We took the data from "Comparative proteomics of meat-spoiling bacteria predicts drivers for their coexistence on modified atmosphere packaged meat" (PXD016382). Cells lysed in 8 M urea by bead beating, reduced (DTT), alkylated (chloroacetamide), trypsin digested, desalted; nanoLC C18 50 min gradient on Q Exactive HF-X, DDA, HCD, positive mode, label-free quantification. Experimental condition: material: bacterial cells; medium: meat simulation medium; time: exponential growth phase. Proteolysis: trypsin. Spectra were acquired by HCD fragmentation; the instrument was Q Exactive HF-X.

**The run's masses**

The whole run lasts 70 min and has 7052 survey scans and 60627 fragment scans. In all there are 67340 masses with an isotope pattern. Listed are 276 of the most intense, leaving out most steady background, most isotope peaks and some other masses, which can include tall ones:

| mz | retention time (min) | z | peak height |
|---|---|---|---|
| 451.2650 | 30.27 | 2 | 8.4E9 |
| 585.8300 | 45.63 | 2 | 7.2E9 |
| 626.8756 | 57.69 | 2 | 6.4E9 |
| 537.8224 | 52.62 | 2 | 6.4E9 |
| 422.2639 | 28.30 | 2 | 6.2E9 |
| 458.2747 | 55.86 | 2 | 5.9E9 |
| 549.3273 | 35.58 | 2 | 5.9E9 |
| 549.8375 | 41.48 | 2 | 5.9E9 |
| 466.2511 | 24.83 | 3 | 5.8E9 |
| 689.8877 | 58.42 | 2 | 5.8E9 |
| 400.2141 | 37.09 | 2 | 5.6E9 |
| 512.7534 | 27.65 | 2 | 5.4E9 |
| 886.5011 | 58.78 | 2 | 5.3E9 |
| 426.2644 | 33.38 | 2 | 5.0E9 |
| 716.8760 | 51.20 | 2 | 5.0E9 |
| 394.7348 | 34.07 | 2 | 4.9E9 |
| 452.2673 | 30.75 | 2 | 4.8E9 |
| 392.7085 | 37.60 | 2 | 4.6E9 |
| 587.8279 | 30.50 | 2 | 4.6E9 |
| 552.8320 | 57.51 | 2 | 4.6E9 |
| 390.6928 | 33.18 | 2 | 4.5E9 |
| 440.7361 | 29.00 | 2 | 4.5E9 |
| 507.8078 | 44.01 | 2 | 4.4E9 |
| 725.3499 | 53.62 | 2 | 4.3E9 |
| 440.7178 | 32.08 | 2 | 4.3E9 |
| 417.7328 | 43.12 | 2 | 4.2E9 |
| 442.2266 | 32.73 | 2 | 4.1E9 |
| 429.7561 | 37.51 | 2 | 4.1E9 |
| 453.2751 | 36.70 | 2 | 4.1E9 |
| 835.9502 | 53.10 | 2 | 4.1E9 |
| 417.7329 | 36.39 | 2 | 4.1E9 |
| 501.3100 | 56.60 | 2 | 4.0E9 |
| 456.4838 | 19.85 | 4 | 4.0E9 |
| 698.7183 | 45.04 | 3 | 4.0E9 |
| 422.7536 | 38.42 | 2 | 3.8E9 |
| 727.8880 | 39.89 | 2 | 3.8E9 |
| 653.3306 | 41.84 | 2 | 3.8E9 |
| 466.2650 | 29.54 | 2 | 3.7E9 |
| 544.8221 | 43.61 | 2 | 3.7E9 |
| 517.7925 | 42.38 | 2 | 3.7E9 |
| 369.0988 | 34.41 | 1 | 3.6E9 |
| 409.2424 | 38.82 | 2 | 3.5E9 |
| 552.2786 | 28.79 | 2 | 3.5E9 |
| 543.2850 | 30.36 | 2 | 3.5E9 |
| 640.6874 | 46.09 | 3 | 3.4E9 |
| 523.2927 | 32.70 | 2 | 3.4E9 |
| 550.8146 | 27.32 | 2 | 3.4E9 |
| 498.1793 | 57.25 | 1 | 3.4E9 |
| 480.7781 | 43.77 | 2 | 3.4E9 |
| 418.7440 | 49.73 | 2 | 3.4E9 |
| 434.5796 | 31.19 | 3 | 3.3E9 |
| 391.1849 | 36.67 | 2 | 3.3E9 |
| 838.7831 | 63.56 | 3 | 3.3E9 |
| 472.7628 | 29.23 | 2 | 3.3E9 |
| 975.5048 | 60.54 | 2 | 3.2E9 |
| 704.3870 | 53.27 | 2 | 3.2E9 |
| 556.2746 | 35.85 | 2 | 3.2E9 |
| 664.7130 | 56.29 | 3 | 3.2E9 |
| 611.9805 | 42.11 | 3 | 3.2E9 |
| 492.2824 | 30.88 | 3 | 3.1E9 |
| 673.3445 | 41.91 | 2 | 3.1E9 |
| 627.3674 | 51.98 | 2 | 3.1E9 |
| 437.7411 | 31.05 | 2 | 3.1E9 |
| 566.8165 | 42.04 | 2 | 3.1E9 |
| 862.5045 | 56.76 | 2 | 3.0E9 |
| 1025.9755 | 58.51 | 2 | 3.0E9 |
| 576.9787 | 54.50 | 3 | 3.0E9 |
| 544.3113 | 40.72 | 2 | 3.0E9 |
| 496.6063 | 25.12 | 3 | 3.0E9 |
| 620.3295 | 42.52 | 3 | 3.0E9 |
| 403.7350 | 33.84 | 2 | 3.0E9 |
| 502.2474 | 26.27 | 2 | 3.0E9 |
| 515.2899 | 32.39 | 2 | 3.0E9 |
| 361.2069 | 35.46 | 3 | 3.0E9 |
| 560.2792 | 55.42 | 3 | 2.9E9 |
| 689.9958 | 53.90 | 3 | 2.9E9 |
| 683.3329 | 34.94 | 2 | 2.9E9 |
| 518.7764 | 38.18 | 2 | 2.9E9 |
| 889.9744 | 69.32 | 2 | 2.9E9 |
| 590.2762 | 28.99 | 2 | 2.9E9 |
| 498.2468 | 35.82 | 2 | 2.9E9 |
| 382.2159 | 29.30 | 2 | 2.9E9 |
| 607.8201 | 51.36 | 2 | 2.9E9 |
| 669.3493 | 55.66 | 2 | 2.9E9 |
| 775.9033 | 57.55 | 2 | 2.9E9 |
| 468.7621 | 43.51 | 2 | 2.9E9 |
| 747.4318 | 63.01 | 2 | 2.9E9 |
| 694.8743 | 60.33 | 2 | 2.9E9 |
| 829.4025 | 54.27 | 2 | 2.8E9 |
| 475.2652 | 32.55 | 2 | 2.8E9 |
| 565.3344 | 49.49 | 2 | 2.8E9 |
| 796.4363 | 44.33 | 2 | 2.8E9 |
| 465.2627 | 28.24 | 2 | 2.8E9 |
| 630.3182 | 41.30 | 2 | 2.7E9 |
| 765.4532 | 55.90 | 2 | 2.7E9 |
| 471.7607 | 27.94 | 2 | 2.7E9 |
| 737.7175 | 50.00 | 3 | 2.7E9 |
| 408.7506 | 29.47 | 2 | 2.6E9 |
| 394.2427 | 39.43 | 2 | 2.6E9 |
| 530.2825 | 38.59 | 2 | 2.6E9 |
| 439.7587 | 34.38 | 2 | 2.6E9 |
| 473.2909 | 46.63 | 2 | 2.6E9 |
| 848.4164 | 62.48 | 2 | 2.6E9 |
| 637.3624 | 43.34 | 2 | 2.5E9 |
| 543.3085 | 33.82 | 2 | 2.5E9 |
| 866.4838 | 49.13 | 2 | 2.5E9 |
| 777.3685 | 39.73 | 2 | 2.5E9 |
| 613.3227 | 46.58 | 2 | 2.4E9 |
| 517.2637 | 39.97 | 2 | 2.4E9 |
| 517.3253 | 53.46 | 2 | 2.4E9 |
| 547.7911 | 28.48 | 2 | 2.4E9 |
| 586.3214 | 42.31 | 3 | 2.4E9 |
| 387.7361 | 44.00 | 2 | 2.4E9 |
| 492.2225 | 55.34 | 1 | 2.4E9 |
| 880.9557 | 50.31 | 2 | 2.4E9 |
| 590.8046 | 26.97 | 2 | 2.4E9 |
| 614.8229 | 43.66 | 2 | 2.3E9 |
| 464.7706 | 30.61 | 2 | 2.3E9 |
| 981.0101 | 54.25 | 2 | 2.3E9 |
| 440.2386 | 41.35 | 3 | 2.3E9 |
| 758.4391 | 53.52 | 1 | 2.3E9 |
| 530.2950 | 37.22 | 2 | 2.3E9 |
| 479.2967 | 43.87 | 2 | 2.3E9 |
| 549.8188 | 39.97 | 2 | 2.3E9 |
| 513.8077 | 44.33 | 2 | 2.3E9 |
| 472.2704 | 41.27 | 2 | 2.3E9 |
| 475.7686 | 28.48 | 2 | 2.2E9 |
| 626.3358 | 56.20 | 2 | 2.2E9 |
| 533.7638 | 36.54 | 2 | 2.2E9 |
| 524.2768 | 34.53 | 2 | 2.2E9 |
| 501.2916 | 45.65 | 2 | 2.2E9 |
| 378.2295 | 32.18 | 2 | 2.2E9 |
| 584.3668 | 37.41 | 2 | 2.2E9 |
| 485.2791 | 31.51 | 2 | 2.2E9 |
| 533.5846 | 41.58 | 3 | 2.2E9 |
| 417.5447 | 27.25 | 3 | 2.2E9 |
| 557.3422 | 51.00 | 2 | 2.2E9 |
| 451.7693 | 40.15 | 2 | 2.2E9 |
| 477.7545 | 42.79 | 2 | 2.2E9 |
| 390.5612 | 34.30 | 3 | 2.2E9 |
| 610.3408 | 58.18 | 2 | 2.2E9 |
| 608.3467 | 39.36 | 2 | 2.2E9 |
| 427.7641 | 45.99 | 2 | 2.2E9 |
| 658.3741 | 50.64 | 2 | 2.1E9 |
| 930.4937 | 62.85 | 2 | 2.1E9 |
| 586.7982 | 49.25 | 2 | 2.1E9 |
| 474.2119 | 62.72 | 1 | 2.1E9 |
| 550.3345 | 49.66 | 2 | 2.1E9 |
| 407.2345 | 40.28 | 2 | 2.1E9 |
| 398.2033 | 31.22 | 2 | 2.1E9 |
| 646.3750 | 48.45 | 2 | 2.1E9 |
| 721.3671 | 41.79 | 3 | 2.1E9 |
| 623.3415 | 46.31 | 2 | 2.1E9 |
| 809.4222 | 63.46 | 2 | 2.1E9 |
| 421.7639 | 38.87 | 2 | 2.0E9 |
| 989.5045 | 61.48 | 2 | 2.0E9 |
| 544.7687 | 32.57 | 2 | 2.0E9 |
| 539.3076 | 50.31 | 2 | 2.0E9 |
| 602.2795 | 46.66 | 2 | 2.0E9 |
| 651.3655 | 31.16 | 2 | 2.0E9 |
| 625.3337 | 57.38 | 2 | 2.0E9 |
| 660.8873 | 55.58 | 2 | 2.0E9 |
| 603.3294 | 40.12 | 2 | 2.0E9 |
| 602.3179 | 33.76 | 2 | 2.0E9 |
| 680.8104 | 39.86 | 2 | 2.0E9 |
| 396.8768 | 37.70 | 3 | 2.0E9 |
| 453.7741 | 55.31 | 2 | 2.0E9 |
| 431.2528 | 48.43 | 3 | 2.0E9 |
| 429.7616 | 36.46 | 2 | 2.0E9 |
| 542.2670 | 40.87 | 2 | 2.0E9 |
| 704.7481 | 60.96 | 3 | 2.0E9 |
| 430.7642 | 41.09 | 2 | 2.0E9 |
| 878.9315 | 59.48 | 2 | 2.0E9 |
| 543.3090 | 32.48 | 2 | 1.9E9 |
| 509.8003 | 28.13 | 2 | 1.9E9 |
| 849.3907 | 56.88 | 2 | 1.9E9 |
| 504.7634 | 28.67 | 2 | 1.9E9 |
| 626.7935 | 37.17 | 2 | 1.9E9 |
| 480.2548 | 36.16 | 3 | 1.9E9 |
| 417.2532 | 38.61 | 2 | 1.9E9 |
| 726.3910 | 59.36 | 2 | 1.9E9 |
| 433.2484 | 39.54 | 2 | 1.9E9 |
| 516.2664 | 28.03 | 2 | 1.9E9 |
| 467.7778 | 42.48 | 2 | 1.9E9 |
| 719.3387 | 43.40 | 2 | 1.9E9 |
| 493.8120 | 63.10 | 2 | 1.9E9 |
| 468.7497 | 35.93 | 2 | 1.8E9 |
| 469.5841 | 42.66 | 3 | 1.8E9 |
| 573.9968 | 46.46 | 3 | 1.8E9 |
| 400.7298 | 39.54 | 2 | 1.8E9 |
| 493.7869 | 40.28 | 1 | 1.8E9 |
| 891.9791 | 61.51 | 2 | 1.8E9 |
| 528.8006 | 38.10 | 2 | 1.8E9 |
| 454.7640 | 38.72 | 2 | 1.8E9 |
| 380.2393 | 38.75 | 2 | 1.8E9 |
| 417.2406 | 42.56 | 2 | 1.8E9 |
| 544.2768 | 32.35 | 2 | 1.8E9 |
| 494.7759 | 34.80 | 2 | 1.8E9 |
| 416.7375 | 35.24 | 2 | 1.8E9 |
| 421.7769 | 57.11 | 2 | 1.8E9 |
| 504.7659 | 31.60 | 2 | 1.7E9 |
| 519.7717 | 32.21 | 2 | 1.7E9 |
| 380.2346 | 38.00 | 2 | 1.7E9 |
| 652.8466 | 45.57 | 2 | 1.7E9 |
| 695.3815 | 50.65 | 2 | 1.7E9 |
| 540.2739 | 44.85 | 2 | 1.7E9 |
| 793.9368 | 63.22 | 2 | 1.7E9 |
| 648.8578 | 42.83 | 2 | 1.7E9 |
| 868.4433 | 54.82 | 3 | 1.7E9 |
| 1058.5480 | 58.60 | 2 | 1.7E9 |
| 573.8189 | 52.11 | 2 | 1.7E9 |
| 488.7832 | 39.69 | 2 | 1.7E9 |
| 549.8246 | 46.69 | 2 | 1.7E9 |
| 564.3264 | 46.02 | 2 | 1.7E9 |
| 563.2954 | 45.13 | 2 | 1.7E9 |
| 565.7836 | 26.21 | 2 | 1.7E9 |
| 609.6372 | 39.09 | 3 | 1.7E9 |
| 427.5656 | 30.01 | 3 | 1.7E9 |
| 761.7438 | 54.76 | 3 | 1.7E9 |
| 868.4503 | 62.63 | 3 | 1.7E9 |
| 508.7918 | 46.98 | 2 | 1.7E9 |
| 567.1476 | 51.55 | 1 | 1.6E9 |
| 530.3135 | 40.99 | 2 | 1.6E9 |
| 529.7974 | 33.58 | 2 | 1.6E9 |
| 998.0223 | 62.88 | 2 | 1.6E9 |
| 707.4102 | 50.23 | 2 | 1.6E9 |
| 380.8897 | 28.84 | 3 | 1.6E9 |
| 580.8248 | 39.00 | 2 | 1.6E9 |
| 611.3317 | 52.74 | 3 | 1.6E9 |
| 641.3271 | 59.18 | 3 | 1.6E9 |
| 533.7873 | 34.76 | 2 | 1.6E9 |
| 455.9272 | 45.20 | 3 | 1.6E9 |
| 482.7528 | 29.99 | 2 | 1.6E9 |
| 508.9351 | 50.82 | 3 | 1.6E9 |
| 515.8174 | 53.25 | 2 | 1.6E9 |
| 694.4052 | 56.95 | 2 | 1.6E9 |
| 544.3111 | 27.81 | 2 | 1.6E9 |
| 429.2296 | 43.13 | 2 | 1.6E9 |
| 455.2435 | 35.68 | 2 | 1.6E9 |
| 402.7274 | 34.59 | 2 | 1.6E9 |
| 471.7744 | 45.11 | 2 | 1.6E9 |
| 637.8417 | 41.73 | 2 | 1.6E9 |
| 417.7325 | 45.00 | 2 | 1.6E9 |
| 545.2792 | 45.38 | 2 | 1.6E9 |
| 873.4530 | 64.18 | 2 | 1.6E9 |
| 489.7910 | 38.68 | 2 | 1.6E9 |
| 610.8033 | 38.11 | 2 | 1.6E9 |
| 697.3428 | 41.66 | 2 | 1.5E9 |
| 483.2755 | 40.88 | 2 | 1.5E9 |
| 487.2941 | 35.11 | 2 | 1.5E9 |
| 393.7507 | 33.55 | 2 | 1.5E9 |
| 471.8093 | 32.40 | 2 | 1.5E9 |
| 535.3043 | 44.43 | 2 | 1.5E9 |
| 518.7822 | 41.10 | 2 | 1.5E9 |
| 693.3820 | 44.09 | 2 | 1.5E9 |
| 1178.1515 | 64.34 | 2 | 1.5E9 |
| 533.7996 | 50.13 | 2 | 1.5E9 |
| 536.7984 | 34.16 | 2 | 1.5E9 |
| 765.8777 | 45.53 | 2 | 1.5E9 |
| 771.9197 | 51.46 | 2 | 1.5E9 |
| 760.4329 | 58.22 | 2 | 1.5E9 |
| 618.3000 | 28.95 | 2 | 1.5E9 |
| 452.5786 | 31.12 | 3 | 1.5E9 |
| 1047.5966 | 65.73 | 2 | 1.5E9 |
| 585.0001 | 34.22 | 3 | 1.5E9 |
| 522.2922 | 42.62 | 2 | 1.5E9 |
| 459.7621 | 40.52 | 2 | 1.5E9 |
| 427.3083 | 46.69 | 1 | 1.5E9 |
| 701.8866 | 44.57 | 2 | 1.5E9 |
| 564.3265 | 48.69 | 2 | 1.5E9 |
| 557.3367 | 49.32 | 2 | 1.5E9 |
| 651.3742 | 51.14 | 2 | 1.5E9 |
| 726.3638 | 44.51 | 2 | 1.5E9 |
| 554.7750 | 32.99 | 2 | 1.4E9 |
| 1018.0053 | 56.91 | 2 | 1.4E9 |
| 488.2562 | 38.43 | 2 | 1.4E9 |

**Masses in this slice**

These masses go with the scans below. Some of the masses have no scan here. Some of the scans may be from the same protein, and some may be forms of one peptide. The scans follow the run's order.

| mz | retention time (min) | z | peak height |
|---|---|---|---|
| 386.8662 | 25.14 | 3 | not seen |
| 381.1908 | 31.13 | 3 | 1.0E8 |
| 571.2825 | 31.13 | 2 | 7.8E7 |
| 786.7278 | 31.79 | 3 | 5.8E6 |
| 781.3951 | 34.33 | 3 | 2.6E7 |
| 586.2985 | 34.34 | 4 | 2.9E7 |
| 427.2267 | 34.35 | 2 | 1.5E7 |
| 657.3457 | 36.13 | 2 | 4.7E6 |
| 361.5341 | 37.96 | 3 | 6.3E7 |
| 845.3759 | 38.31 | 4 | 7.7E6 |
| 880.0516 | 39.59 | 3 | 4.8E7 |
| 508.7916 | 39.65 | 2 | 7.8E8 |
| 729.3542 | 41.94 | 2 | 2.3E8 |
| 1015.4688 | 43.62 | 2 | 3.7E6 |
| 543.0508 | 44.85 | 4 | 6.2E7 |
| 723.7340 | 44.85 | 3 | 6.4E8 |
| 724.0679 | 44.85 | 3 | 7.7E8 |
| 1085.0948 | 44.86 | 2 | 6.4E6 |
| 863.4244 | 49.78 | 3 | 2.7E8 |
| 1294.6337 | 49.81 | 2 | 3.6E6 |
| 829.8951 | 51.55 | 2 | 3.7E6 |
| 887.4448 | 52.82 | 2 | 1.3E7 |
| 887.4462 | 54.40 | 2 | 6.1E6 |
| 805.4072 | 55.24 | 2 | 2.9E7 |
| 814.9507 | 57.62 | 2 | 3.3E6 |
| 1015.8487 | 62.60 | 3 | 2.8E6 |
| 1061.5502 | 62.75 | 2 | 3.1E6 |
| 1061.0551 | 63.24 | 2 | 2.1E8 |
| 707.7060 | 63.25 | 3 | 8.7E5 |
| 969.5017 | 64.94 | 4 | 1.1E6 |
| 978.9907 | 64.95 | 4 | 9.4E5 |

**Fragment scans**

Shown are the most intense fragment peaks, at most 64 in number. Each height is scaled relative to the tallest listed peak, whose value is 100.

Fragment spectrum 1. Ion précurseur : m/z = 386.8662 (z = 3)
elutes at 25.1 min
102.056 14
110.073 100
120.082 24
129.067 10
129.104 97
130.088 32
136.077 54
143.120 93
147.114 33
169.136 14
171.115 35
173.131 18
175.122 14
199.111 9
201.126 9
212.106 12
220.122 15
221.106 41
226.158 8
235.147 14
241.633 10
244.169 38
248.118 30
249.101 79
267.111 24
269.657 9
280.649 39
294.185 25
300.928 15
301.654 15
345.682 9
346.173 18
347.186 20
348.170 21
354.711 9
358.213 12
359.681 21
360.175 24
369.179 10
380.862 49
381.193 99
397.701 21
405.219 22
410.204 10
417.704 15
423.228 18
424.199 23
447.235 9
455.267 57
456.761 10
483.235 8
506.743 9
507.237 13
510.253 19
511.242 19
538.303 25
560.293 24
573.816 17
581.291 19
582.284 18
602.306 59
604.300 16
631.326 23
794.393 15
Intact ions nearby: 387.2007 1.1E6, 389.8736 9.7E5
Putative peptide: QHVYAHEFK [0.99]
Protein: UTP--glucose-1-phosphate uridylyltransferase (galU, A0AB35FY88)
Peak annotations:
147.114,y1
294.185,y2
423.228,y3
560.293,y4
280.649,y4^2
631.326,y5
794.393,y6
397.701,y6^2
447.235,y7^2
506.743,b8^2
129.104,y1-18
130.088,y1-17
405.219,y3-18
248.118,b2-18
249.101,b2-17
347.186,b3-18
348.170,b3-17
510.253,b4-18
511.242,b4-17
581.291,b5-18
359.681,b6-18^2
360.175,b6-17^2
424.199,b7-18^2
380.862,p-18^3
381.193,p-17^3
267.111,internal HE
102.056,imm(E)
110.073,imm(H)
120.082,imm(F)
136.077,imm(Y)

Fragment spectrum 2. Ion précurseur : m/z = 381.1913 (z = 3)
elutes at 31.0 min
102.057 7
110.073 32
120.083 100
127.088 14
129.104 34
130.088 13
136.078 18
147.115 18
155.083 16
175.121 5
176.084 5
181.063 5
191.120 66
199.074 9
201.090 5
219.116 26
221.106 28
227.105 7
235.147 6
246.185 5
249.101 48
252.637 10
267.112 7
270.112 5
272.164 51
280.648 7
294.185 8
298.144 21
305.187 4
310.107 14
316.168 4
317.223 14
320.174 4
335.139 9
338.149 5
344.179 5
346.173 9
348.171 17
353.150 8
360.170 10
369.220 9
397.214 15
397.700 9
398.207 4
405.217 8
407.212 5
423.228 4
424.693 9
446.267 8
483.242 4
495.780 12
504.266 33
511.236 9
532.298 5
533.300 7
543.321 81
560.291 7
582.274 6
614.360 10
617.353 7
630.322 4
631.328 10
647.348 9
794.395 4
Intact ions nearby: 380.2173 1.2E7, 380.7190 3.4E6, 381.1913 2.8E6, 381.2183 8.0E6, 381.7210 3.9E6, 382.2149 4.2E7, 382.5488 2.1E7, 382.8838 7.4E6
Relative to scan 1, the neutral mass is about 17.02 Da lighter. The peaks in common include that scan's y1, y2, y3, y4, y4^2, y5, y6 and y6^2.
Putative peptide: (-17.03)-QHVYAHEFK [0.99]
Protein: UTP--glucose-1-phosphate uridylyltransferase (galU, A0AB35FY88)
Peak annotations:
147.115,y1
294.185,y2
423.228,y3
560.291,y4
280.648,y4^2
631.328,y5
316.168,y5^2
794.395,y6
397.700,y6^2
344.179,y8^3
249.101,b2
348.171,b3
511.236,b4
582.274,b5
360.170,b6^2
424.693,b7^2
129.104,y1-18
130.088,y1-17
405.217,y3-18
221.106,a2
320.174,a3
483.242,a4
338.149,internal AHE
102.057,imm(E)
110.073,imm(H)
120.083,imm(F)
136.078,imm(Y)
Another precursor seems to contribute: FAPEAVK (2+, m/z 381.22): b2 219.116, y2 246.185, y3 317.223, y4 446.267, y5 543.321, y6 614.360

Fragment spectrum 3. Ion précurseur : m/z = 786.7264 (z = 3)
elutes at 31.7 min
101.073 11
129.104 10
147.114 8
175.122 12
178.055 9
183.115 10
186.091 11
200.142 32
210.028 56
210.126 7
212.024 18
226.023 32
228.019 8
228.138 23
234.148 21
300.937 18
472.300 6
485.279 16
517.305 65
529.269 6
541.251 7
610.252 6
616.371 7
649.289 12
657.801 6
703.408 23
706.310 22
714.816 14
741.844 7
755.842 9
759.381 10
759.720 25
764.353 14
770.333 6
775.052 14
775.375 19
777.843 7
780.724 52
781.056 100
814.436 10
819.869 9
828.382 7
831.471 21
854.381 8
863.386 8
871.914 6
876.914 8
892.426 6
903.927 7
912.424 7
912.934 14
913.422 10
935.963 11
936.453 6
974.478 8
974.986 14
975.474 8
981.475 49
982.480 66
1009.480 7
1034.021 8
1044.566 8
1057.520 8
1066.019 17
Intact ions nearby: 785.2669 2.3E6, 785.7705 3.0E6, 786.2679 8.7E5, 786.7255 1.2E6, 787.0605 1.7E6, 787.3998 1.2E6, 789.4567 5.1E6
Putative peptide: QVIM(+15.99)SHRDDTDNVQSVPSVSK [0.99]
Protein: Cell division protein FtsA (ftsA, A0AB35FZ09)
Peak annotations:
147.114,y1
234.148,y2
517.305,y5
616.371,y6
703.408,y7
831.471,y8
1044.566,y10
892.426,y16^2
935.963,y17^2
1009.480,y18^2
1066.019,y19^2
228.138,b2
657.801,b11^2
714.816,b12^2
764.353,b13^2
828.382,b14^2
871.914,b15^2
129.104,y1-18
814.436,y8-17
1034.021,y19-64^2
1057.520,y19-17^2
210.126,b2-18
541.251,b9-17^2
649.289,b11-17^2
706.310,b12-17^2
755.842,b13-17^2
819.869,b14-17^2
863.386,b15-17^2
912.424,b16-18^2
912.934,b16-17^2
101.073,a1
200.142,a2
780.724,p-18^3
781.056,p-17^3

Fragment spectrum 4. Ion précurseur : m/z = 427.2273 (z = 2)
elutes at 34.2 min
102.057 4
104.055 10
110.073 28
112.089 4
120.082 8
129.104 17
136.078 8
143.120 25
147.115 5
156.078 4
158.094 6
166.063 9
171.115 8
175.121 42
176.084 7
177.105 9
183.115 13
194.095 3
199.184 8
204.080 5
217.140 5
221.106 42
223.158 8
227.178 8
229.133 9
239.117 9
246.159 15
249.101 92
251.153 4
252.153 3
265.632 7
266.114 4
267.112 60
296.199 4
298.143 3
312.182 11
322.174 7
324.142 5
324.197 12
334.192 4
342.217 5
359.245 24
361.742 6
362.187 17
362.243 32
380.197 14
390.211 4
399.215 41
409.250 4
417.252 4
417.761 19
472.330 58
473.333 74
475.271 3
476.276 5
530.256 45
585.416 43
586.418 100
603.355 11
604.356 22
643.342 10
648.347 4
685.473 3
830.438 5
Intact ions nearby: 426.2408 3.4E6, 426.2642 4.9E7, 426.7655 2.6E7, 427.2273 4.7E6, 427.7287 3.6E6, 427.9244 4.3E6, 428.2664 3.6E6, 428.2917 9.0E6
Putative peptide: (-17.03)-QVIMSHR [0.99]
Protein: Cell division protein FtsA (ftsA, A0AB35FZ09)
Peak annotations:
175.121,y1
312.182,y2
399.215,y3
530.256,y4
265.632,y4^2
643.342,y5
322.174,y5^2
324.197,b3
158.094,y1-17
183.115,a2
296.199,a3
104.055,imm(M)
110.073,imm(H)
112.089,imm(R-17)
Another precursor seems to contribute: EHILLAR (2+, m/z 426.26): y2 246.159, b2 267.112, y3 359.245, b3 380.197, y4 472.330, y5 585.416

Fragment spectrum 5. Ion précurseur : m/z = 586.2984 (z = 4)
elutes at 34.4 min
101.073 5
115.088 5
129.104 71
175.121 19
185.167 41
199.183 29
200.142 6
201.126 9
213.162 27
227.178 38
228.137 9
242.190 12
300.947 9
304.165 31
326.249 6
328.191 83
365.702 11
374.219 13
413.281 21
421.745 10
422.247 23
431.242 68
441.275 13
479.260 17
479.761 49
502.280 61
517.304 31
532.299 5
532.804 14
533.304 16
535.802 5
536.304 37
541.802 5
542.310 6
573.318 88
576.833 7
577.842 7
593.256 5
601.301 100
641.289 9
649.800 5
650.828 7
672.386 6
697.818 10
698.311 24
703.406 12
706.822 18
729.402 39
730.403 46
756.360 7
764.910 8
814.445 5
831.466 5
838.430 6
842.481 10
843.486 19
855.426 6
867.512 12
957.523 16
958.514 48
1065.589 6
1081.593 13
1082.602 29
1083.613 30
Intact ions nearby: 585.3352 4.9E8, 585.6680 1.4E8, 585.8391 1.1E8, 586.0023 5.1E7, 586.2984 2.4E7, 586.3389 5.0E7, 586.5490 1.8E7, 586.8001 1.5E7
Compared with scan 3, the neutral mass is about 15.99 Da lighter. The peaks in common include that scan's b2, y5, y7 and y8. Moved by the same mass, divided by the ion's charge: scan 3's b11^2 to 649.800, b12^2 to 706.822, b13^2 to 756.360.
Putative peptide: QVIMSHRDDTDNVQSVPSVSK [0.90]
Protein: Cell division protein FtsA (ftsA, A0AB35FZ09)
Peak annotations:
517.304,y5
703.406,y7
831.466,y8
228.137,b2
649.800,b11^2
706.822,b12^2
756.360,b13^2
129.104,y1-18
814.445,y8-17
641.289,b11-17^2
697.818,b12-18^2
698.311,b12-17^2
101.073,a1
200.142,a2
Another precursor seems to contribute: ILVKPAEEGSGVAAGGAAR (3+, m/z 585.00): y1 175.121, b2 227.178, b3 326.249, y4 374.219, y5 431.242, y6 502.280, y7 573.318, y8 672.386, b11 1081.593

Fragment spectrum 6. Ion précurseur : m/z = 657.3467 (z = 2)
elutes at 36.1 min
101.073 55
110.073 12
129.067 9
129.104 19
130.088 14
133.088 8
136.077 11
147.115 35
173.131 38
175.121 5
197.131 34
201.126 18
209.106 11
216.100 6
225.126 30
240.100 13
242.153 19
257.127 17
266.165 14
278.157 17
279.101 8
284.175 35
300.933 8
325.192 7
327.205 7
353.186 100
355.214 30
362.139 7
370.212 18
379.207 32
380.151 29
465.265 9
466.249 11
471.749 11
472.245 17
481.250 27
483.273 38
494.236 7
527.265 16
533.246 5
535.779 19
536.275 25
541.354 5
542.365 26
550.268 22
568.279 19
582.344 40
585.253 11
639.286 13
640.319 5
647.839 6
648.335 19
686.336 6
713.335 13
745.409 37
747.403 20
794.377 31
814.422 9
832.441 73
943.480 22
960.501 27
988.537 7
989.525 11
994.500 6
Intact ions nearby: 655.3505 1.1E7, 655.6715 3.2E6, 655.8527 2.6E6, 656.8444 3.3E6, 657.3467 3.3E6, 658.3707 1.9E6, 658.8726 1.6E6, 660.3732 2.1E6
Putative peptide: QSIDKELESHK [0.60]
Protein: Helicase (CNY62_02570, A0A291C165, Brochothrix thermosphacta), if the peptide is right
Peak annotations:
147.115,y1
284.175,y2
216.100,b2
943.480,b8
472.245,b8^2
129.104,y1-18
130.088,y1-17
266.165,y2-18
101.073,a1
648.335,p-18^2
110.073,imm(H)

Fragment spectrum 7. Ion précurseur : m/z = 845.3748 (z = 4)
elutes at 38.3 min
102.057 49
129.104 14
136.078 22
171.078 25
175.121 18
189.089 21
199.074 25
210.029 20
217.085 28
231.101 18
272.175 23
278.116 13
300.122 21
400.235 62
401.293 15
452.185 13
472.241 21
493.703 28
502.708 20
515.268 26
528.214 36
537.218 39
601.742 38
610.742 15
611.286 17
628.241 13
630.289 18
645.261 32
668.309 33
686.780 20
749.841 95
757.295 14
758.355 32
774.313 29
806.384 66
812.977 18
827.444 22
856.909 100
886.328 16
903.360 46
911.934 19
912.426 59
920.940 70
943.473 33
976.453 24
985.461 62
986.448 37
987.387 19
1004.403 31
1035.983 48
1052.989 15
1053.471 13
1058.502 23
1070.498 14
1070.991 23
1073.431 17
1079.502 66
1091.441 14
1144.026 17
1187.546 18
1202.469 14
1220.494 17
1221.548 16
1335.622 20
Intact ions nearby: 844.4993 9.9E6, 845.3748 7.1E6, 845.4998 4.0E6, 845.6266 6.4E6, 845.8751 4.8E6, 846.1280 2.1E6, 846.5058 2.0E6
Putative peptide: QSHEYEETSESTEQTLYNYDGKQDDQPR via the M+1 peak [0.99]
Protein: Cell division protein FtsA (ftsA, A0AB35FZ09)
Peak annotations:
175.121,y1
272.175,y2
400.235,y3
515.268,y4
630.289,y5
758.355,y6
943.473,y8
472.241,y8^2
1058.502,y9
611.286,y10^2
1335.622,y11
668.309,y11^2
749.841,y12^2
806.384,y13^2
856.909,y14^2
920.940,y15^2
985.461,y16^2
1035.983,y17^2
1079.502,y18^2
1144.026,y19^2
1187.546,y20^2
774.313,b6
903.360,b7
452.185,b7^2
1004.403,b8
502.708,b8^2
1091.441,b9
1220.494,b10
610.742,b10^2
911.934,y15-18^2
912.426,y15-17^2
976.453,y16-18^2
1070.498,y18-18^2
1070.991,y18-17^2
199.074,b2-17
628.241,b5-17
757.295,b6-17
886.328,b7-17
987.387,b8-17
493.703,b8-18^2
1073.431,b9-18
537.218,b9-18^2
1202.469,b10-18
601.742,b10-18^2
171.078,internal TS-18
189.089,internal TS
217.085,internal SE
231.101,internal ET
278.116,internal YN
102.057,imm(E)
136.078,imm(Y)

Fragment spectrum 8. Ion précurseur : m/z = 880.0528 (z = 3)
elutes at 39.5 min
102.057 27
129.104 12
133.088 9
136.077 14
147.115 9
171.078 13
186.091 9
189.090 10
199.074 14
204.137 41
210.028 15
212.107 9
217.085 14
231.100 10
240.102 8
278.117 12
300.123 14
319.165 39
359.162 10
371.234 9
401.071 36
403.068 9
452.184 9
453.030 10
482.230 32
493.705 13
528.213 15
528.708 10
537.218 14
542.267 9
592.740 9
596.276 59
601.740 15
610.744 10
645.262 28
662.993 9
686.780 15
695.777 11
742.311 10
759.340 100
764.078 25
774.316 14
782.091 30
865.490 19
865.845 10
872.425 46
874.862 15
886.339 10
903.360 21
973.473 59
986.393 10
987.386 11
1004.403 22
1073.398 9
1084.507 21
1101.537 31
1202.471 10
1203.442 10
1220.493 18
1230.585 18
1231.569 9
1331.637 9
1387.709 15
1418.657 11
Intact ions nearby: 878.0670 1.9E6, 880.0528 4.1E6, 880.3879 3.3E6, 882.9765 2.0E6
Putative peptide: QSHEYEETSESTEQTLYNYDGK [0.99]
Protein: Cell division protein FtsA (ftsA, A0AB35FZ09)
Peak annotations:
147.115,y1
204.137,y2
319.165,y3
482.230,y4
596.276,y5
759.340,y6
872.425,y7
973.473,y8
1101.537,y9
1230.585,y10
1331.637,y11
1418.657,y12
645.262,b5
774.316,b6
903.360,b7
452.184,b7^2
1004.403,b8
1220.493,b10
610.744,b10^2
129.104,y1-18
742.311,y6-17
1084.507,y9-17
542.267,y9-18^2
199.074,b2-17
886.339,b7-17
986.393,b8-18
987.386,b8-17
493.705,b8-18^2
537.218,b9-18^2
1202.471,b10-18
601.740,b10-18^2
695.777,b12-18^2
874.862,b15-18^2
171.078,internal TS-18
189.090,internal TS
217.085,internal SE
231.100,internal ET
278.117,internal YN
359.162,internal TEQ
102.057,imm(E)
136.077,imm(Y)

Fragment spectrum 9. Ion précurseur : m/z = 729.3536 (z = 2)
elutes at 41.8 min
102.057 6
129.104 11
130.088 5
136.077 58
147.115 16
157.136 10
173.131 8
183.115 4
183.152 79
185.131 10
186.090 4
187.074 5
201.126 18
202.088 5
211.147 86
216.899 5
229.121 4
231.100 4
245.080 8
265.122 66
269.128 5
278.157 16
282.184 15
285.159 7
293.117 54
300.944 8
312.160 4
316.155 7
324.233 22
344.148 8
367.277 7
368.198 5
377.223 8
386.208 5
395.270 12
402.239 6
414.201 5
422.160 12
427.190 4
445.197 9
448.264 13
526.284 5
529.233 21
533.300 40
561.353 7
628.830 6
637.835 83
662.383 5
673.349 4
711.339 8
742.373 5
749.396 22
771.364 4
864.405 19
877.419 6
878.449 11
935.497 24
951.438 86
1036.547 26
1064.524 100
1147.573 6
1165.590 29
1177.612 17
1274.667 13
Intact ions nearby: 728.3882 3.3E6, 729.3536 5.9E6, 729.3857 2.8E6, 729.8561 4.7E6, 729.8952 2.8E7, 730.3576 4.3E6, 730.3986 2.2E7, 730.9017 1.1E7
Putative peptide: YEETGESTLAVMK [0.99]
Protein: UTP--glucose-1-phosphate uridylyltransferase (galU, A0AB35FY88)
Peak annotations:
147.115,y1
278.157,y2
377.223,y3
448.264,y4
561.353,y5
935.497,y9
1036.547,y10
1165.590,y11
293.117,b2
422.160,b3
129.104,y1-18
130.088,y1-17
1147.573,y11-18
265.122,a2
102.057,imm(E)
136.077,imm(Y)

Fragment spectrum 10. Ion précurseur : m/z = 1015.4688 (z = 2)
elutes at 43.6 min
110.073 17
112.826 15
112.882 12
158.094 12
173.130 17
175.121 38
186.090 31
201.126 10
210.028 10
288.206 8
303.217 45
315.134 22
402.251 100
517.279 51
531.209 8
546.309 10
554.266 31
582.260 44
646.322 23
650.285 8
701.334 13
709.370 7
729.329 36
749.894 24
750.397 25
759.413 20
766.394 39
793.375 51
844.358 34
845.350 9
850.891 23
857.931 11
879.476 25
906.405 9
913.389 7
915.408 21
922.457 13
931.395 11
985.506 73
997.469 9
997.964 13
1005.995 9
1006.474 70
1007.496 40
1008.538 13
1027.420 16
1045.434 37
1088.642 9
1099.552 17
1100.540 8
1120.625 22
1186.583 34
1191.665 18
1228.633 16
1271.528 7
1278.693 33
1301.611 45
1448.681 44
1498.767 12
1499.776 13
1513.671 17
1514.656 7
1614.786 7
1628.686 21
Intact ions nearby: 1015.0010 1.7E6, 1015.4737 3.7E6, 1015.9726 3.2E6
Putative peptide: SIEDHFDSNPELEN(+0.98)NLR [0.99]
Protein: UTP--glucose-1-phosphate uridylyltransferase (galU, A0AB35FY88)
Peak annotations:
175.121,y1
288.206,y2
402.251,y3
517.279,y4
646.322,y5
759.413,y6
985.506,y8
1099.552,y9
1186.583,y10
1301.611,y11
1448.681,y12
793.375,y13^2
850.891,y14^2
915.408,y15^2
201.126,b2
582.260,b5
729.329,b6
844.358,b7
931.395,b8
1045.434,b9
1271.528,b11
1513.671,b13
1628.686,b14
158.094,y1-17
906.405,y15-18^2
1027.420,b9-18
173.130,a2
554.266,a5
701.334,a6
1006.474,p-18^2
110.073,imm(H)

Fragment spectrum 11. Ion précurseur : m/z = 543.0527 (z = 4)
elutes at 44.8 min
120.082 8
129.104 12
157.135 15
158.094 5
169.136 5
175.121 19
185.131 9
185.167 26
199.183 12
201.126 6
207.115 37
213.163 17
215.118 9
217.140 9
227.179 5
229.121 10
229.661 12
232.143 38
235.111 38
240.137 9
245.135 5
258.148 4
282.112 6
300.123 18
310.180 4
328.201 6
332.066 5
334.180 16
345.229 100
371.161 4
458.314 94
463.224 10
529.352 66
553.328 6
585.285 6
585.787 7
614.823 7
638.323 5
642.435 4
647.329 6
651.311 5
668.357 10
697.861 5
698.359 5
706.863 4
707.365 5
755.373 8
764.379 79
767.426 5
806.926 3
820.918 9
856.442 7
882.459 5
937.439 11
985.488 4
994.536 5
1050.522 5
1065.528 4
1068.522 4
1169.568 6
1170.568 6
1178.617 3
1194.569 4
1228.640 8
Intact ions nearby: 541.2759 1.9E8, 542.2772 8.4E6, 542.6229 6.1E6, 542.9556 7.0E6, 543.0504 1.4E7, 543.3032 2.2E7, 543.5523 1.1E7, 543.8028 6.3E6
Putative peptide: SFVEKPKPEDAPSDLAIIGR [0.99]
Protein: UTP--glucose-1-phosphate uridylyltransferase (galU, A0AB35FY88)
Peak annotations:
175.121,y1
232.143,y2
345.229,y3
458.314,y4
229.661,y4^2
529.352,y5
642.435,y6
235.111,b2
334.180,b3
463.224,b4
1228.640,b11
614.823,b11^2
706.863,b13^2
764.379,b14^2
820.918,b15^2
856.442,b16^2
158.094,y1-17
215.118,y2-17
328.201,y3-17
668.357,y13-18^2
697.861,b13-18^2
755.373,b14-18^2
207.115,a2
157.135,internal LA-28
185.131,internal LA
199.183,internal II-28
201.126,internal VE-28
227.179,internal II
229.121,internal VE
240.137,internal EK-18
258.148,internal EK
282.112,internal PSD-18
300.123,internal PSD
371.161,internal DAPS
638.323,internal PKPEDA
120.082,imm(F)
698.359,b13-18^2 iso1
707.365,b13^2 iso1

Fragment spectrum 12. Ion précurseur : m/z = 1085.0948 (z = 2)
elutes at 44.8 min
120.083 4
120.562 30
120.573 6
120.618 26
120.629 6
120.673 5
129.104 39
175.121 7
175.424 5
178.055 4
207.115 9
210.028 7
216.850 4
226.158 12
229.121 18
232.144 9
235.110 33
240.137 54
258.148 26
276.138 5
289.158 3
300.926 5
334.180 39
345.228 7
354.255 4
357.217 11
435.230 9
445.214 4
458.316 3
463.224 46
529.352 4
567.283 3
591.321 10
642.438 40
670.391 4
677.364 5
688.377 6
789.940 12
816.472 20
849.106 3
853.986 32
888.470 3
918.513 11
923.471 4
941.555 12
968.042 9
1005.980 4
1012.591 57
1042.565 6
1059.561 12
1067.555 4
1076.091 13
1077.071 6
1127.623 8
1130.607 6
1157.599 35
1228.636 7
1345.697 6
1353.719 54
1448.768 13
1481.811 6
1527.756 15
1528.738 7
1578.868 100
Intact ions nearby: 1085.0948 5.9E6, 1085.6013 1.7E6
Same neutral mass as scan 11, at another charge and at about the same time. The peaks in common include that scan's b4, b11, y1, y2, y3, y4, y5 and y6.
Putative peptide: SFVEKPKPEDAPSDLAIIGR [0.99]
Protein: UTP--glucose-1-phosphate uridylyltransferase (galU, A0AB35FY88)
Peak annotations:
175.121,y1
232.144,y2
345.228,y3
458.316,y4
529.352,y5
642.438,y6
941.555,y9
1012.591,y10
1127.623,y11
1353.719,y13
677.364,y13^2
1481.811,y14
1578.868,y15
789.940,y15^2
853.986,y16^2
918.513,y17^2
968.042,y18^2
235.110,b2
334.180,b3
463.224,b4
591.321,b5
688.377,b6
816.472,b7
1042.565,b9
1157.599,b10
1228.636,b11
1527.756,b14
445.214,b4-18
207.115,a2
435.230,a4
1076.091,p-18^2
226.158,internal KP
229.121,internal VE
240.137,internal EK-18
258.148,internal EK
354.255,internal KPK
357.217,internal VEK
567.283,internal PKPED
120.083,imm(F)

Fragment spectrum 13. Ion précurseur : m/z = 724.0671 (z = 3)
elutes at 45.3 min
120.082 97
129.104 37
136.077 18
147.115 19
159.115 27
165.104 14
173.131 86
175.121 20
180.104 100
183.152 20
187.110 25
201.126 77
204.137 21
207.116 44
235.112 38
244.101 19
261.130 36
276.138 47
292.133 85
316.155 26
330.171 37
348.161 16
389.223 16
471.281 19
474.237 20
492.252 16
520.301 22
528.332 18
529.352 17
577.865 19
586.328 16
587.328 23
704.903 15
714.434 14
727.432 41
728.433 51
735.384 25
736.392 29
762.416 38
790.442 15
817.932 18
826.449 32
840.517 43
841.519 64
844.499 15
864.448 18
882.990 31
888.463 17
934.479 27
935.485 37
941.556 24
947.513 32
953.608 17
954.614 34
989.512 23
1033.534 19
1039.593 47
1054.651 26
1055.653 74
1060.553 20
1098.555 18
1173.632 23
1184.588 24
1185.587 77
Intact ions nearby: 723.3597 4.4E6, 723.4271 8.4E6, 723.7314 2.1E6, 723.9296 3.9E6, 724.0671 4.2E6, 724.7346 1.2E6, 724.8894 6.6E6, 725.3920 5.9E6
Putative peptide: SFVEKPKPEDAPSDLAIIGR via the M+1 peak [0.80]
Protein: UTP--glucose-1-phosphate uridylyltransferase (galU, A0AB35FY88), if the peptide is right
Peak annotations:
175.121,y1
529.352,y5
844.499,y8
941.556,y9
471.281,y9^2
235.112,b2
207.116,a2
120.082,imm(F)

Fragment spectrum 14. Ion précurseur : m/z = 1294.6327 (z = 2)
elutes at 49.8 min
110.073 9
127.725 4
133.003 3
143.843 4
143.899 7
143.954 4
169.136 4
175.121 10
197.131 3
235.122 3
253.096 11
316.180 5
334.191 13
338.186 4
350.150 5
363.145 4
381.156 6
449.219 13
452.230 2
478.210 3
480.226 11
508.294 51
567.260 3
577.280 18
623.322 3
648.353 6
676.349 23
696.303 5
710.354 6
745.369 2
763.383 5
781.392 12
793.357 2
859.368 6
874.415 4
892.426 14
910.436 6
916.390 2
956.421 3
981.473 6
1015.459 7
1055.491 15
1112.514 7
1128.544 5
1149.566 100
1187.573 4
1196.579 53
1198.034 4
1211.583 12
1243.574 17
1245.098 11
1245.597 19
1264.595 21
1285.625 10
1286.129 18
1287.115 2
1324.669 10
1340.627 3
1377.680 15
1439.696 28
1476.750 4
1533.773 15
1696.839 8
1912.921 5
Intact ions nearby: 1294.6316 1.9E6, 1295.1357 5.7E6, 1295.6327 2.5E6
Putative peptide: VPHDQVSEYGVIDPAAEASDGLYR [0.99]
Protein: UTP--glucose-1-phosphate uridylyltransferase (galU, A0AB35FY88)
Peak annotations:
175.121,y1
338.186,y2
508.294,y4
623.322,y5
710.354,y6
781.392,y7
910.436,y8
981.473,y9
1149.566,y11
1264.595,y12
1377.680,y13
1476.750,y14
1533.773,y15
1696.839,y16
1912.921,y18
1196.579,y22^2
1245.098,y23^2
197.131,b2
334.191,b3
449.219,b4
577.280,b5
676.349,b6
763.383,b7
892.426,b8
1055.491,b9
1112.514,b10
1211.583,b11
1324.669,b12
1439.696,b13
1187.573,y22-18^2
316.180,b3-18
745.369,b7-18
874.415,b8-18
169.136,a2
648.353,a6
1285.625,p-18^2
1286.129,p-17^2
235.122,internal PH
253.096,internal HD
350.150,internal PHD
381.156,internal HDQ
478.210,internal PHDQ
480.226,internal HDQV
110.073,imm(H)
1245.597,y23^2 iso1

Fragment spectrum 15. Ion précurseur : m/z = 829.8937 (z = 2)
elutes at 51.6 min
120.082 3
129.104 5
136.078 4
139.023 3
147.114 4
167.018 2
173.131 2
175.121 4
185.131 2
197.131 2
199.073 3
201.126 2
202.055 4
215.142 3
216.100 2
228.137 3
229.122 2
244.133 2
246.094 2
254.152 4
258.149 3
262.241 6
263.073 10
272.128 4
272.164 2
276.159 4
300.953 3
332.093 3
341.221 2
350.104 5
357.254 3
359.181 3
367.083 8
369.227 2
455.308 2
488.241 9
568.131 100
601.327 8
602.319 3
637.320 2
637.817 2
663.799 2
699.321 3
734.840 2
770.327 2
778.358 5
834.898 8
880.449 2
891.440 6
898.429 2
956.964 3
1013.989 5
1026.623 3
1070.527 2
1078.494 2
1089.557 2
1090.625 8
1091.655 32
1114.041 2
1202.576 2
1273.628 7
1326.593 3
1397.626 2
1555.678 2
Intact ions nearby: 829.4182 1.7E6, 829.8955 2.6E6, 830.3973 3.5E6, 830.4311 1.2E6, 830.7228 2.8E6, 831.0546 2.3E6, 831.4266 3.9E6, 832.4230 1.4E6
Putative peptide: unassigned

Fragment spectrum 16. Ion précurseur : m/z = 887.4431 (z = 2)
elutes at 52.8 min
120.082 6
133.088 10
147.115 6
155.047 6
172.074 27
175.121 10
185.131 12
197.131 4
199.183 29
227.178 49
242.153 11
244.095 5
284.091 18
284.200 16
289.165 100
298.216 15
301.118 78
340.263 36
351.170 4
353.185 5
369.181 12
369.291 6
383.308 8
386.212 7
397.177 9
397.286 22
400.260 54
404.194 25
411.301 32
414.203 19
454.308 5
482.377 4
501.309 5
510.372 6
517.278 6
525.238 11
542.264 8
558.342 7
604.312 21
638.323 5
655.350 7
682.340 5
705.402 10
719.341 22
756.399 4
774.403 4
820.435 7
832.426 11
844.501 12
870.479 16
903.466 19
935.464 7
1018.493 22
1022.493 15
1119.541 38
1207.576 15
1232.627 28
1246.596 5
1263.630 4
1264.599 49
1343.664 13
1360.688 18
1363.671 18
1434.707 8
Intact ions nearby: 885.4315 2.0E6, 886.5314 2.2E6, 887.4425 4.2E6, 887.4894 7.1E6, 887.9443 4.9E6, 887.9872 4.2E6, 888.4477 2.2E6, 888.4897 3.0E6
Putative peptide: GNEIQLTDAIDSLN(+0.98)NR [0.98]
Protein: UTP--glucose-1-phosphate uridylyltransferase (galU, A0AB35FY88)
Peak annotations:
175.121,y1
289.165,y2
404.194,y3
517.278,y4
604.312,y5
719.341,y6
832.426,y7
903.466,y8
1018.493,y9
1119.541,y10
1232.627,y11
1360.688,y12
172.074,b2
301.118,b3
414.203,b4
542.264,b5
655.350,b6
756.399,b7
1343.664,y12-17
155.047,b2-17
284.091,b3-17
397.177,b4-17
525.238,b5-17
638.323,b6-17
185.131,internal AI
242.153,internal IQ
244.095,internal NE

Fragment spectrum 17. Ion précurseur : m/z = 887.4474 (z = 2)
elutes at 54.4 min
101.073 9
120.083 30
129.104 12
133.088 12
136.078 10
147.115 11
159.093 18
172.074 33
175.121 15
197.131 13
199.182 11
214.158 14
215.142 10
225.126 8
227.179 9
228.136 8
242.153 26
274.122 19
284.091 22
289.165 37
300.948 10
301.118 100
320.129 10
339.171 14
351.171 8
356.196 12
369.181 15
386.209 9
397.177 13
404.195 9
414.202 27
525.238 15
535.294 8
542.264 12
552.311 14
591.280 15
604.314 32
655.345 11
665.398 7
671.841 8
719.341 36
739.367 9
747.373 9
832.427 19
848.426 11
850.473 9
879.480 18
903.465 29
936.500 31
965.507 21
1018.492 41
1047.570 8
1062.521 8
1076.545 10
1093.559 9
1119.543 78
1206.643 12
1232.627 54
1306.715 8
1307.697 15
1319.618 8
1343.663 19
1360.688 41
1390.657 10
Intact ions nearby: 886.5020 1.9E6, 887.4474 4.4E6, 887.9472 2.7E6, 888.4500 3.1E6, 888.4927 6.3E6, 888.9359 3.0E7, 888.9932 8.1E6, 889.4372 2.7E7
The same precursor as scan 16, but 2 min later. Recurring here: that scan's y5, y6, y7, y8, y9, y10, y11 and y12.
Putative peptide: GNEIQLTDAIDSLN(+0.98)NR [0.95]
Protein: UTP--glucose-1-phosphate uridylyltransferase (galU, A0AB35FY88)
Peak annotations:
175.121,y1
289.165,y2
404.195,y3
604.314,y5
719.341,y6
832.427,y7
903.465,y8
1018.492,y9
1119.543,y10
1232.627,y11
1360.688,y12
172.074,b2
301.118,b3
414.202,b4
542.264,b5
655.345,b6
1343.663,y12-17
671.841,y12-18^2
284.091,b3-17
397.177,b4-17
525.238,b5-17
739.367,b7-17
386.209,a4
197.131,internal LT-18
214.158,internal IQ-28
215.142,internal LT
242.153,internal IQ
101.073,imm(Q)

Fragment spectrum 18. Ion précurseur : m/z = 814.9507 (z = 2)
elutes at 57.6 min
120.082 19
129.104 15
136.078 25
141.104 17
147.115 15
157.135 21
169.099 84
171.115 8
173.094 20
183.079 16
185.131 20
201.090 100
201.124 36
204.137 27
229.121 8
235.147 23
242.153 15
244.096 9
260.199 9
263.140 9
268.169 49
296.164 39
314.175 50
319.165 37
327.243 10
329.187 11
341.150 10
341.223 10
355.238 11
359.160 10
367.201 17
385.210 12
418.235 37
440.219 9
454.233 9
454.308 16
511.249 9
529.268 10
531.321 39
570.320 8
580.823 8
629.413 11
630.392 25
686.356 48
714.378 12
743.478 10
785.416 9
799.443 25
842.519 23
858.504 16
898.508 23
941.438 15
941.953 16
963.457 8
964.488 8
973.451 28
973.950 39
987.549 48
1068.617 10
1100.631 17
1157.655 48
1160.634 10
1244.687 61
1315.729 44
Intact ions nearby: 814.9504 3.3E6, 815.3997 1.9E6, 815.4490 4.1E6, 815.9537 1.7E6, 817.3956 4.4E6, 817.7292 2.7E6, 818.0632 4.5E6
Putative peptide: EAIASGIEDIVIVDGK [0.99]
Protein: UTP--glucose-1-phosphate uridylyltransferase (galU, A0AB35FY88)
Peak annotations:
147.115,y1
204.137,y2
319.165,y3
418.235,y4
531.321,y5
630.392,y6
743.478,y7
858.504,y8
987.549,y9
1100.631,y10
1157.655,y11
1244.687,y12
1315.729,y13
201.090,b2
314.175,b3
385.210,b4
529.268,b6
129.104,y1-18
183.079,b2-18
296.164,b3-18
367.201,b4-18
454.233,b5-18
173.094,a2
157.135,internal AI-28
171.115,internal GI
185.131,internal AI
201.124,internal DI-28
229.121,internal DI
329.187,internal IASG

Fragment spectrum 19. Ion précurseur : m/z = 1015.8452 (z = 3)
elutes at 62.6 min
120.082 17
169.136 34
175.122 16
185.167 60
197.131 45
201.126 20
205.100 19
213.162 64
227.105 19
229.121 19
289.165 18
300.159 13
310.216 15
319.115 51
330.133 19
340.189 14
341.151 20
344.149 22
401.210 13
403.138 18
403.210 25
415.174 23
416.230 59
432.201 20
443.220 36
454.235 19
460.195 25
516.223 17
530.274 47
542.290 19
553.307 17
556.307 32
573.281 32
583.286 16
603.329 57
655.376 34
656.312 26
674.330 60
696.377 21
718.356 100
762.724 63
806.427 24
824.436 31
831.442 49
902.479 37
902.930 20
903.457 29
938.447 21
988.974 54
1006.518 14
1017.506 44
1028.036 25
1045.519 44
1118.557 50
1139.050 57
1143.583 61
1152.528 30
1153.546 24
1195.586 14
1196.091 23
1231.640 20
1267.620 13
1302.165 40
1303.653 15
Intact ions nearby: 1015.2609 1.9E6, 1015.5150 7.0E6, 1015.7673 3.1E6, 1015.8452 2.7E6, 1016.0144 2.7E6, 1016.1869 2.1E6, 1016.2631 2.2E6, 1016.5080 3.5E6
Putative peptide: FEELENTQPGKGNEIQLTDAIDSLNNR [0.90]
Protein: UTP--glucose-1-phosphate uridylyltransferase (galU, A0AB35FY88)
Peak annotations:
175.122,y1
289.165,y2
403.210,y3
603.329,y5
718.356,y6
831.442,y7
902.479,y8
1017.506,y9
1118.557,y10
1231.640,y11
1028.036,y19^2
300.159,internal DAI
401.210,internal LTDA
583.286,internal PGKGNE
120.082,imm(F)

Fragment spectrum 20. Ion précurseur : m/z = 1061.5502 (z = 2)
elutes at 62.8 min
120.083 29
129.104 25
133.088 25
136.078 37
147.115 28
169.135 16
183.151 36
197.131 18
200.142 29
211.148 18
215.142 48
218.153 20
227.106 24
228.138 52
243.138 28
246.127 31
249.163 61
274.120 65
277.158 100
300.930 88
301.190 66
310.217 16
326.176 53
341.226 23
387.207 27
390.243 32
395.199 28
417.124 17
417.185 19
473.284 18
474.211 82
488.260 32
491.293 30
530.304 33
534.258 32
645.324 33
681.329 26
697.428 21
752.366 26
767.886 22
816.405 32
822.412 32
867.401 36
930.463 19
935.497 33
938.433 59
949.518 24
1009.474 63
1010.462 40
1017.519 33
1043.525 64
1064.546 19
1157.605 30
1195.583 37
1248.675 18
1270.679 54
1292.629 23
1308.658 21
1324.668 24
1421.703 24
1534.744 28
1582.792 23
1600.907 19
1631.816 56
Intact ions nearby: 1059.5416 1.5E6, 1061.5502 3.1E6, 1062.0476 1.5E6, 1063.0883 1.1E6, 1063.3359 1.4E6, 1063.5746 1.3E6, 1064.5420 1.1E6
Putative peptide: YLLTPEIFEELEN(+0.98)TQPGK [0.90]
Protein: UTP--glucose-1-phosphate uridylyltransferase (galU, A0AB35FY88)
Peak annotations:
147.115,y1
301.190,y3
530.304,y5
645.324,y6
1534.744,y13
816.405,y14^2
277.158,b2
390.243,b3
491.293,b4
129.104,y1-18
473.284,b4-18
249.163,a2
120.083,imm(F)
136.078,imm(Y)

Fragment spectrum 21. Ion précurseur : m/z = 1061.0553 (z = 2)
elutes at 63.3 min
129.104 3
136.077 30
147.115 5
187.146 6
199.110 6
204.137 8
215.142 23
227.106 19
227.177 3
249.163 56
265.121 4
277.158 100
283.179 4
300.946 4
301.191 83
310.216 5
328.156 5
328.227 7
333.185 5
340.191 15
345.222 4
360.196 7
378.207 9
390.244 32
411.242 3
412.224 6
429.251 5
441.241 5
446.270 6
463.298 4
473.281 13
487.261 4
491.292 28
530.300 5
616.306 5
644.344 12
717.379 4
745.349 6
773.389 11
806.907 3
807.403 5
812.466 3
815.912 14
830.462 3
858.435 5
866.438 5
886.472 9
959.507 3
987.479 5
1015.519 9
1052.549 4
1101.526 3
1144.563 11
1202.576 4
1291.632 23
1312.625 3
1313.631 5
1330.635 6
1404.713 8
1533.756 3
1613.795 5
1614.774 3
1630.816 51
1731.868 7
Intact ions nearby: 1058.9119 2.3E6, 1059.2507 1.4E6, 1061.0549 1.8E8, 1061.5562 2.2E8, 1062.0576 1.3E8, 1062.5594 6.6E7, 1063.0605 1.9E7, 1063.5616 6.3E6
Against scan 20, the neutral mass is about 0.99 Da lighter. The peaks in common include that scan's b2, b3, b4, y1, y3 and y5. Shifted by that mass, divided by the ion's charge: that scan's y6 to 644.344, y13 to 1533.756, y14^2 to 815.912.
Putative peptide: YLLTPEIFEELENTQPGK [0.99]
Protein: UTP--glucose-1-phosphate uridylyltransferase (galU, A0AB35FY88)
Peak annotations:
147.115,y1
204.137,y2
301.191,y3
429.251,y4
530.300,y5
644.344,y6
773.389,y7
886.472,y8
1015.519,y9
1144.563,y10
1291.632,y11
1404.713,y12
1533.756,y13
1630.816,y14
815.912,y14^2
1731.868,y15
866.438,y15^2
277.158,b2
390.244,b3
491.292,b4
129.104,y1-18
283.179,y3-18
411.242,y4-18
412.224,y4-17
1613.795,y14-17
806.907,y14-18^2
807.403,y14-17^2
473.281,b4-18
812.466,b7-18
249.163,a2
463.298,a4
1052.549,p-17^2
187.146,internal LT-28
199.110,internal TP
215.142,internal LT
227.106,internal PE
227.177,internal LL
310.216,internal LLT-18
328.156,internal TPE
328.227,internal LLT
340.191,internal PEI
441.241,internal LTPE
487.261,internal PEIF
616.306,internal PEIFE
745.349,internal PEIFEE
136.077,imm(Y)

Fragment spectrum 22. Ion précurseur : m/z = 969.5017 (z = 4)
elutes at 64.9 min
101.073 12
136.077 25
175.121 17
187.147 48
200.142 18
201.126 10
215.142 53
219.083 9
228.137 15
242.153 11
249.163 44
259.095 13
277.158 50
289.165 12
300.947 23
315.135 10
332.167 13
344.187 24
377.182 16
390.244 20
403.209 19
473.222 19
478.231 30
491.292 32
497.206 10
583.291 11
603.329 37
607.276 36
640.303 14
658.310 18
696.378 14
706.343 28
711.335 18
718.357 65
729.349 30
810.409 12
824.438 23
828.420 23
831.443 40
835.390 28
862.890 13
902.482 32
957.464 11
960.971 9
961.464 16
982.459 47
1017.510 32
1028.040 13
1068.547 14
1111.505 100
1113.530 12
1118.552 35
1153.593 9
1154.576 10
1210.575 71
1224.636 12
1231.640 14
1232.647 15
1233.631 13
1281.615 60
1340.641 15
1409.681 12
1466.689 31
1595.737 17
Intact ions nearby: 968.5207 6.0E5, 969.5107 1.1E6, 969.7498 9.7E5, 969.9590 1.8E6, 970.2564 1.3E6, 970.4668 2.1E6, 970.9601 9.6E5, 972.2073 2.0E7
Relative to scan 19, this peptide measures about 829.46 Da heavier. Shared peaks include scan 19's y5, y6, y7, y8, y9, y10, y11 and y19^2.
Putative peptide: YLLTPEIFEELENTQPGKGNEIQLTDAIDSLNNR [0.90]
Protein: UTP--glucose-1-phosphate uridylyltransferase (galU, A0AB35FY88)
Peak annotations:
175.121,y1
289.165,y2
403.209,y3
603.329,y5
718.357,y6
831.443,y7
902.482,y8
1017.510,y9
1118.552,y10
1231.640,y11
1028.040,y19^2
277.158,b2
390.244,b3
491.292,b4
249.163,a2
583.291,internal PGKGNE
101.073,imm(Q)
136.077,imm(Y)
1232.647,y11 iso1
Another precursor seems to contribute: TLEEGQAVEFEVETSDR (2+, m/z 969.96): b2 215.142, b3 344.187, y3 377.182, y4 478.231, y5 607.276, b6 658.310, y6 706.343, b7 729.349, b8 828.420, y7 835.390, b9 957.464, y8 982.459, y9 1111.505, y10 1210.575, y11 1281.615, y12 1409.681, y13 1466.689, y14 1595.737

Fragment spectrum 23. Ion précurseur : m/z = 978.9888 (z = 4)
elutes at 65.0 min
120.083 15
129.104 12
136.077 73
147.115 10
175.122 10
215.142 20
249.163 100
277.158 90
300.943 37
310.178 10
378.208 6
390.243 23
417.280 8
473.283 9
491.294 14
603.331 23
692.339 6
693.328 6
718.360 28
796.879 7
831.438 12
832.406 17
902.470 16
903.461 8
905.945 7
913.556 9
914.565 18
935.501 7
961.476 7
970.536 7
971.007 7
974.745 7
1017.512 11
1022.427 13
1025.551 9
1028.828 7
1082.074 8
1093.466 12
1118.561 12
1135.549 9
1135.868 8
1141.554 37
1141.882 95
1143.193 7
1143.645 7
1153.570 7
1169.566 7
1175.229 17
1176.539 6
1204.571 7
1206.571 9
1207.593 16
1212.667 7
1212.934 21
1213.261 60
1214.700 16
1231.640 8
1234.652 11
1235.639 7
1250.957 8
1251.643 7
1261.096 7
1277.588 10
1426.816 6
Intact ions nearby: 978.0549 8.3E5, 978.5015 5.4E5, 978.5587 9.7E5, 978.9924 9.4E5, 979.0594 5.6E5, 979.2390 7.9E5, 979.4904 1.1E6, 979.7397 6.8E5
Putative peptide: YLLTPEIFEELENTQPGKGNEIQLTDAIDSLNNR and a calcium ion in place of two protons (+37.947 Da), position not fixed by the fragments [0.40]
Protein: UTP--glucose-1-phosphate uridylyltransferase (galU, A0AB35FY88), if the peptide is right
Peak annotations:
175.122,y1
603.331,y5
718.360,y6
831.438,y7
902.470,y8
1017.512,y9
1118.561,y10
1231.640,y11
1141.554,y30^3
1175.229,y31^3
1212.934,y32^3
277.158,b2
390.243,b3
491.294,b4
1235.639,b10
961.476,y17-17^2
473.283,b4-18
249.163,a2
974.745,p-17^4
215.142,internal LT
120.083,imm(F)
136.077,imm(Y)
1141.882,y30^3 iso1
1213.261,y32^3 iso1

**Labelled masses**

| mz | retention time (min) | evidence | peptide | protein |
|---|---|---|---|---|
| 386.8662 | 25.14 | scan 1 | QHVYAHEFK | galU |
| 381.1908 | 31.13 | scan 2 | (-17.03)-QHVYAHEFK | galU |
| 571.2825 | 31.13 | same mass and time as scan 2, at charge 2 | (-17.03)-QHVYAHEFK | galU |
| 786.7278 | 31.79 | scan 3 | QVIM(+15.99)SHRDDTDNVQSVPSVSK | ftsA |
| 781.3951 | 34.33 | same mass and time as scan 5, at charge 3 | QVIMSHRDDTDNVQSVPSVSK | ftsA |
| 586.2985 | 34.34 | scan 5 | QVIMSHRDDTDNVQSVPSVSK | ftsA |
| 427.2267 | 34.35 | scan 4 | (-17.03)-QVIMSHR | ftsA |
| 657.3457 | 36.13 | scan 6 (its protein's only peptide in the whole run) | QSIDKELESHK (uncertain) | Helicase (A0A291C165), if the peptide is right (rests on one peptide) |
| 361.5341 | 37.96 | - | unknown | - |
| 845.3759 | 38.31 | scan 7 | QSHEYEETSESTEQTLYNYDGKQDDQPR via the M+1 peak | ftsA |
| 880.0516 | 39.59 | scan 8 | QSHEYEETSESTEQTLYNYDGK | ftsA |
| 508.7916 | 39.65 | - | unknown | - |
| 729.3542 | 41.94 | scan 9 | YEETGESTLAVMK | galU |
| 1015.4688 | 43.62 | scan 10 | SIEDHFDSNPELEN(+0.98)NLR | galU |
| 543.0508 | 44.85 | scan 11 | SFVEKPKPEDAPSDLAIIGR | galU |
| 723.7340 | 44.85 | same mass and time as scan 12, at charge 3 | SFVEKPKPEDAPSDLAIIGR | galU |
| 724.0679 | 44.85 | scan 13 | SFVEKPKPEDAPSDLAIIGR via the M+1 peak (uncertain) | galU, if the peptide is right |
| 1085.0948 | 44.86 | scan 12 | SFVEKPKPEDAPSDLAIIGR | galU |
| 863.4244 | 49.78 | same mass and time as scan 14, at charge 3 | VPHDQVSEYGVIDPAAEASDGLYR | galU |
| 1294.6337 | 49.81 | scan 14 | VPHDQVSEYGVIDPAAEASDGLYR | galU |
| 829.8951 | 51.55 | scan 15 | unknown | - |
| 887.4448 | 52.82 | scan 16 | GNEIQLTDAIDSLN(+0.98)NR | galU |
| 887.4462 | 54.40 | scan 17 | GNEIQLTDAIDSLN(+0.98)NR | galU |
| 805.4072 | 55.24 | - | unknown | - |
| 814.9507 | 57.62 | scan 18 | EAIASGIEDIVIVDGK | galU |
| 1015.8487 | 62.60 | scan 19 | FEELENTQPGKGNEIQLTDAIDSLNNR | galU |
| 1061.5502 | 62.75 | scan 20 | YLLTPEIFEELEN(+0.98)TQPGK | galU |
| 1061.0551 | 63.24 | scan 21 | YLLTPEIFEELENTQPGK | galU |
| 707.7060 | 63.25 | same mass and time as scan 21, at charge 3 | YLLTPEIFEELENTQPGK | galU |
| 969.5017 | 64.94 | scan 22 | YLLTPEIFEELENTQPGKGNEIQLTDAIDSLNNR | galU |
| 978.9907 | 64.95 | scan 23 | YLLTPEIFEELENTQPGKGNEIQLTDAIDSLNNR, carrying a calcium ion in place of two protons (+37.947 Da) at an undetermined site (only a guess) | galU, if the peptide is right |

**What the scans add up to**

- Scans 1, 2, 9, 10, 11, 12, 14, 16, 17, 18, 19, 20, 21 and 22: 10 peptides of UTP--glucose-1-phosphate uridylyltransferase (galU, A0AB35FY88). These scans cover residues 44-59, 63-79, 148-184 and 187-249 of its 290 residues. Scans 13 and 23 may belong here too.
- Scans 3, 4, 5, 7 and 8: 4 peptides of Cell division protein FtsA (ftsA, A0AB35FZ09). These scans cover residues 383-431 of its 449 residues.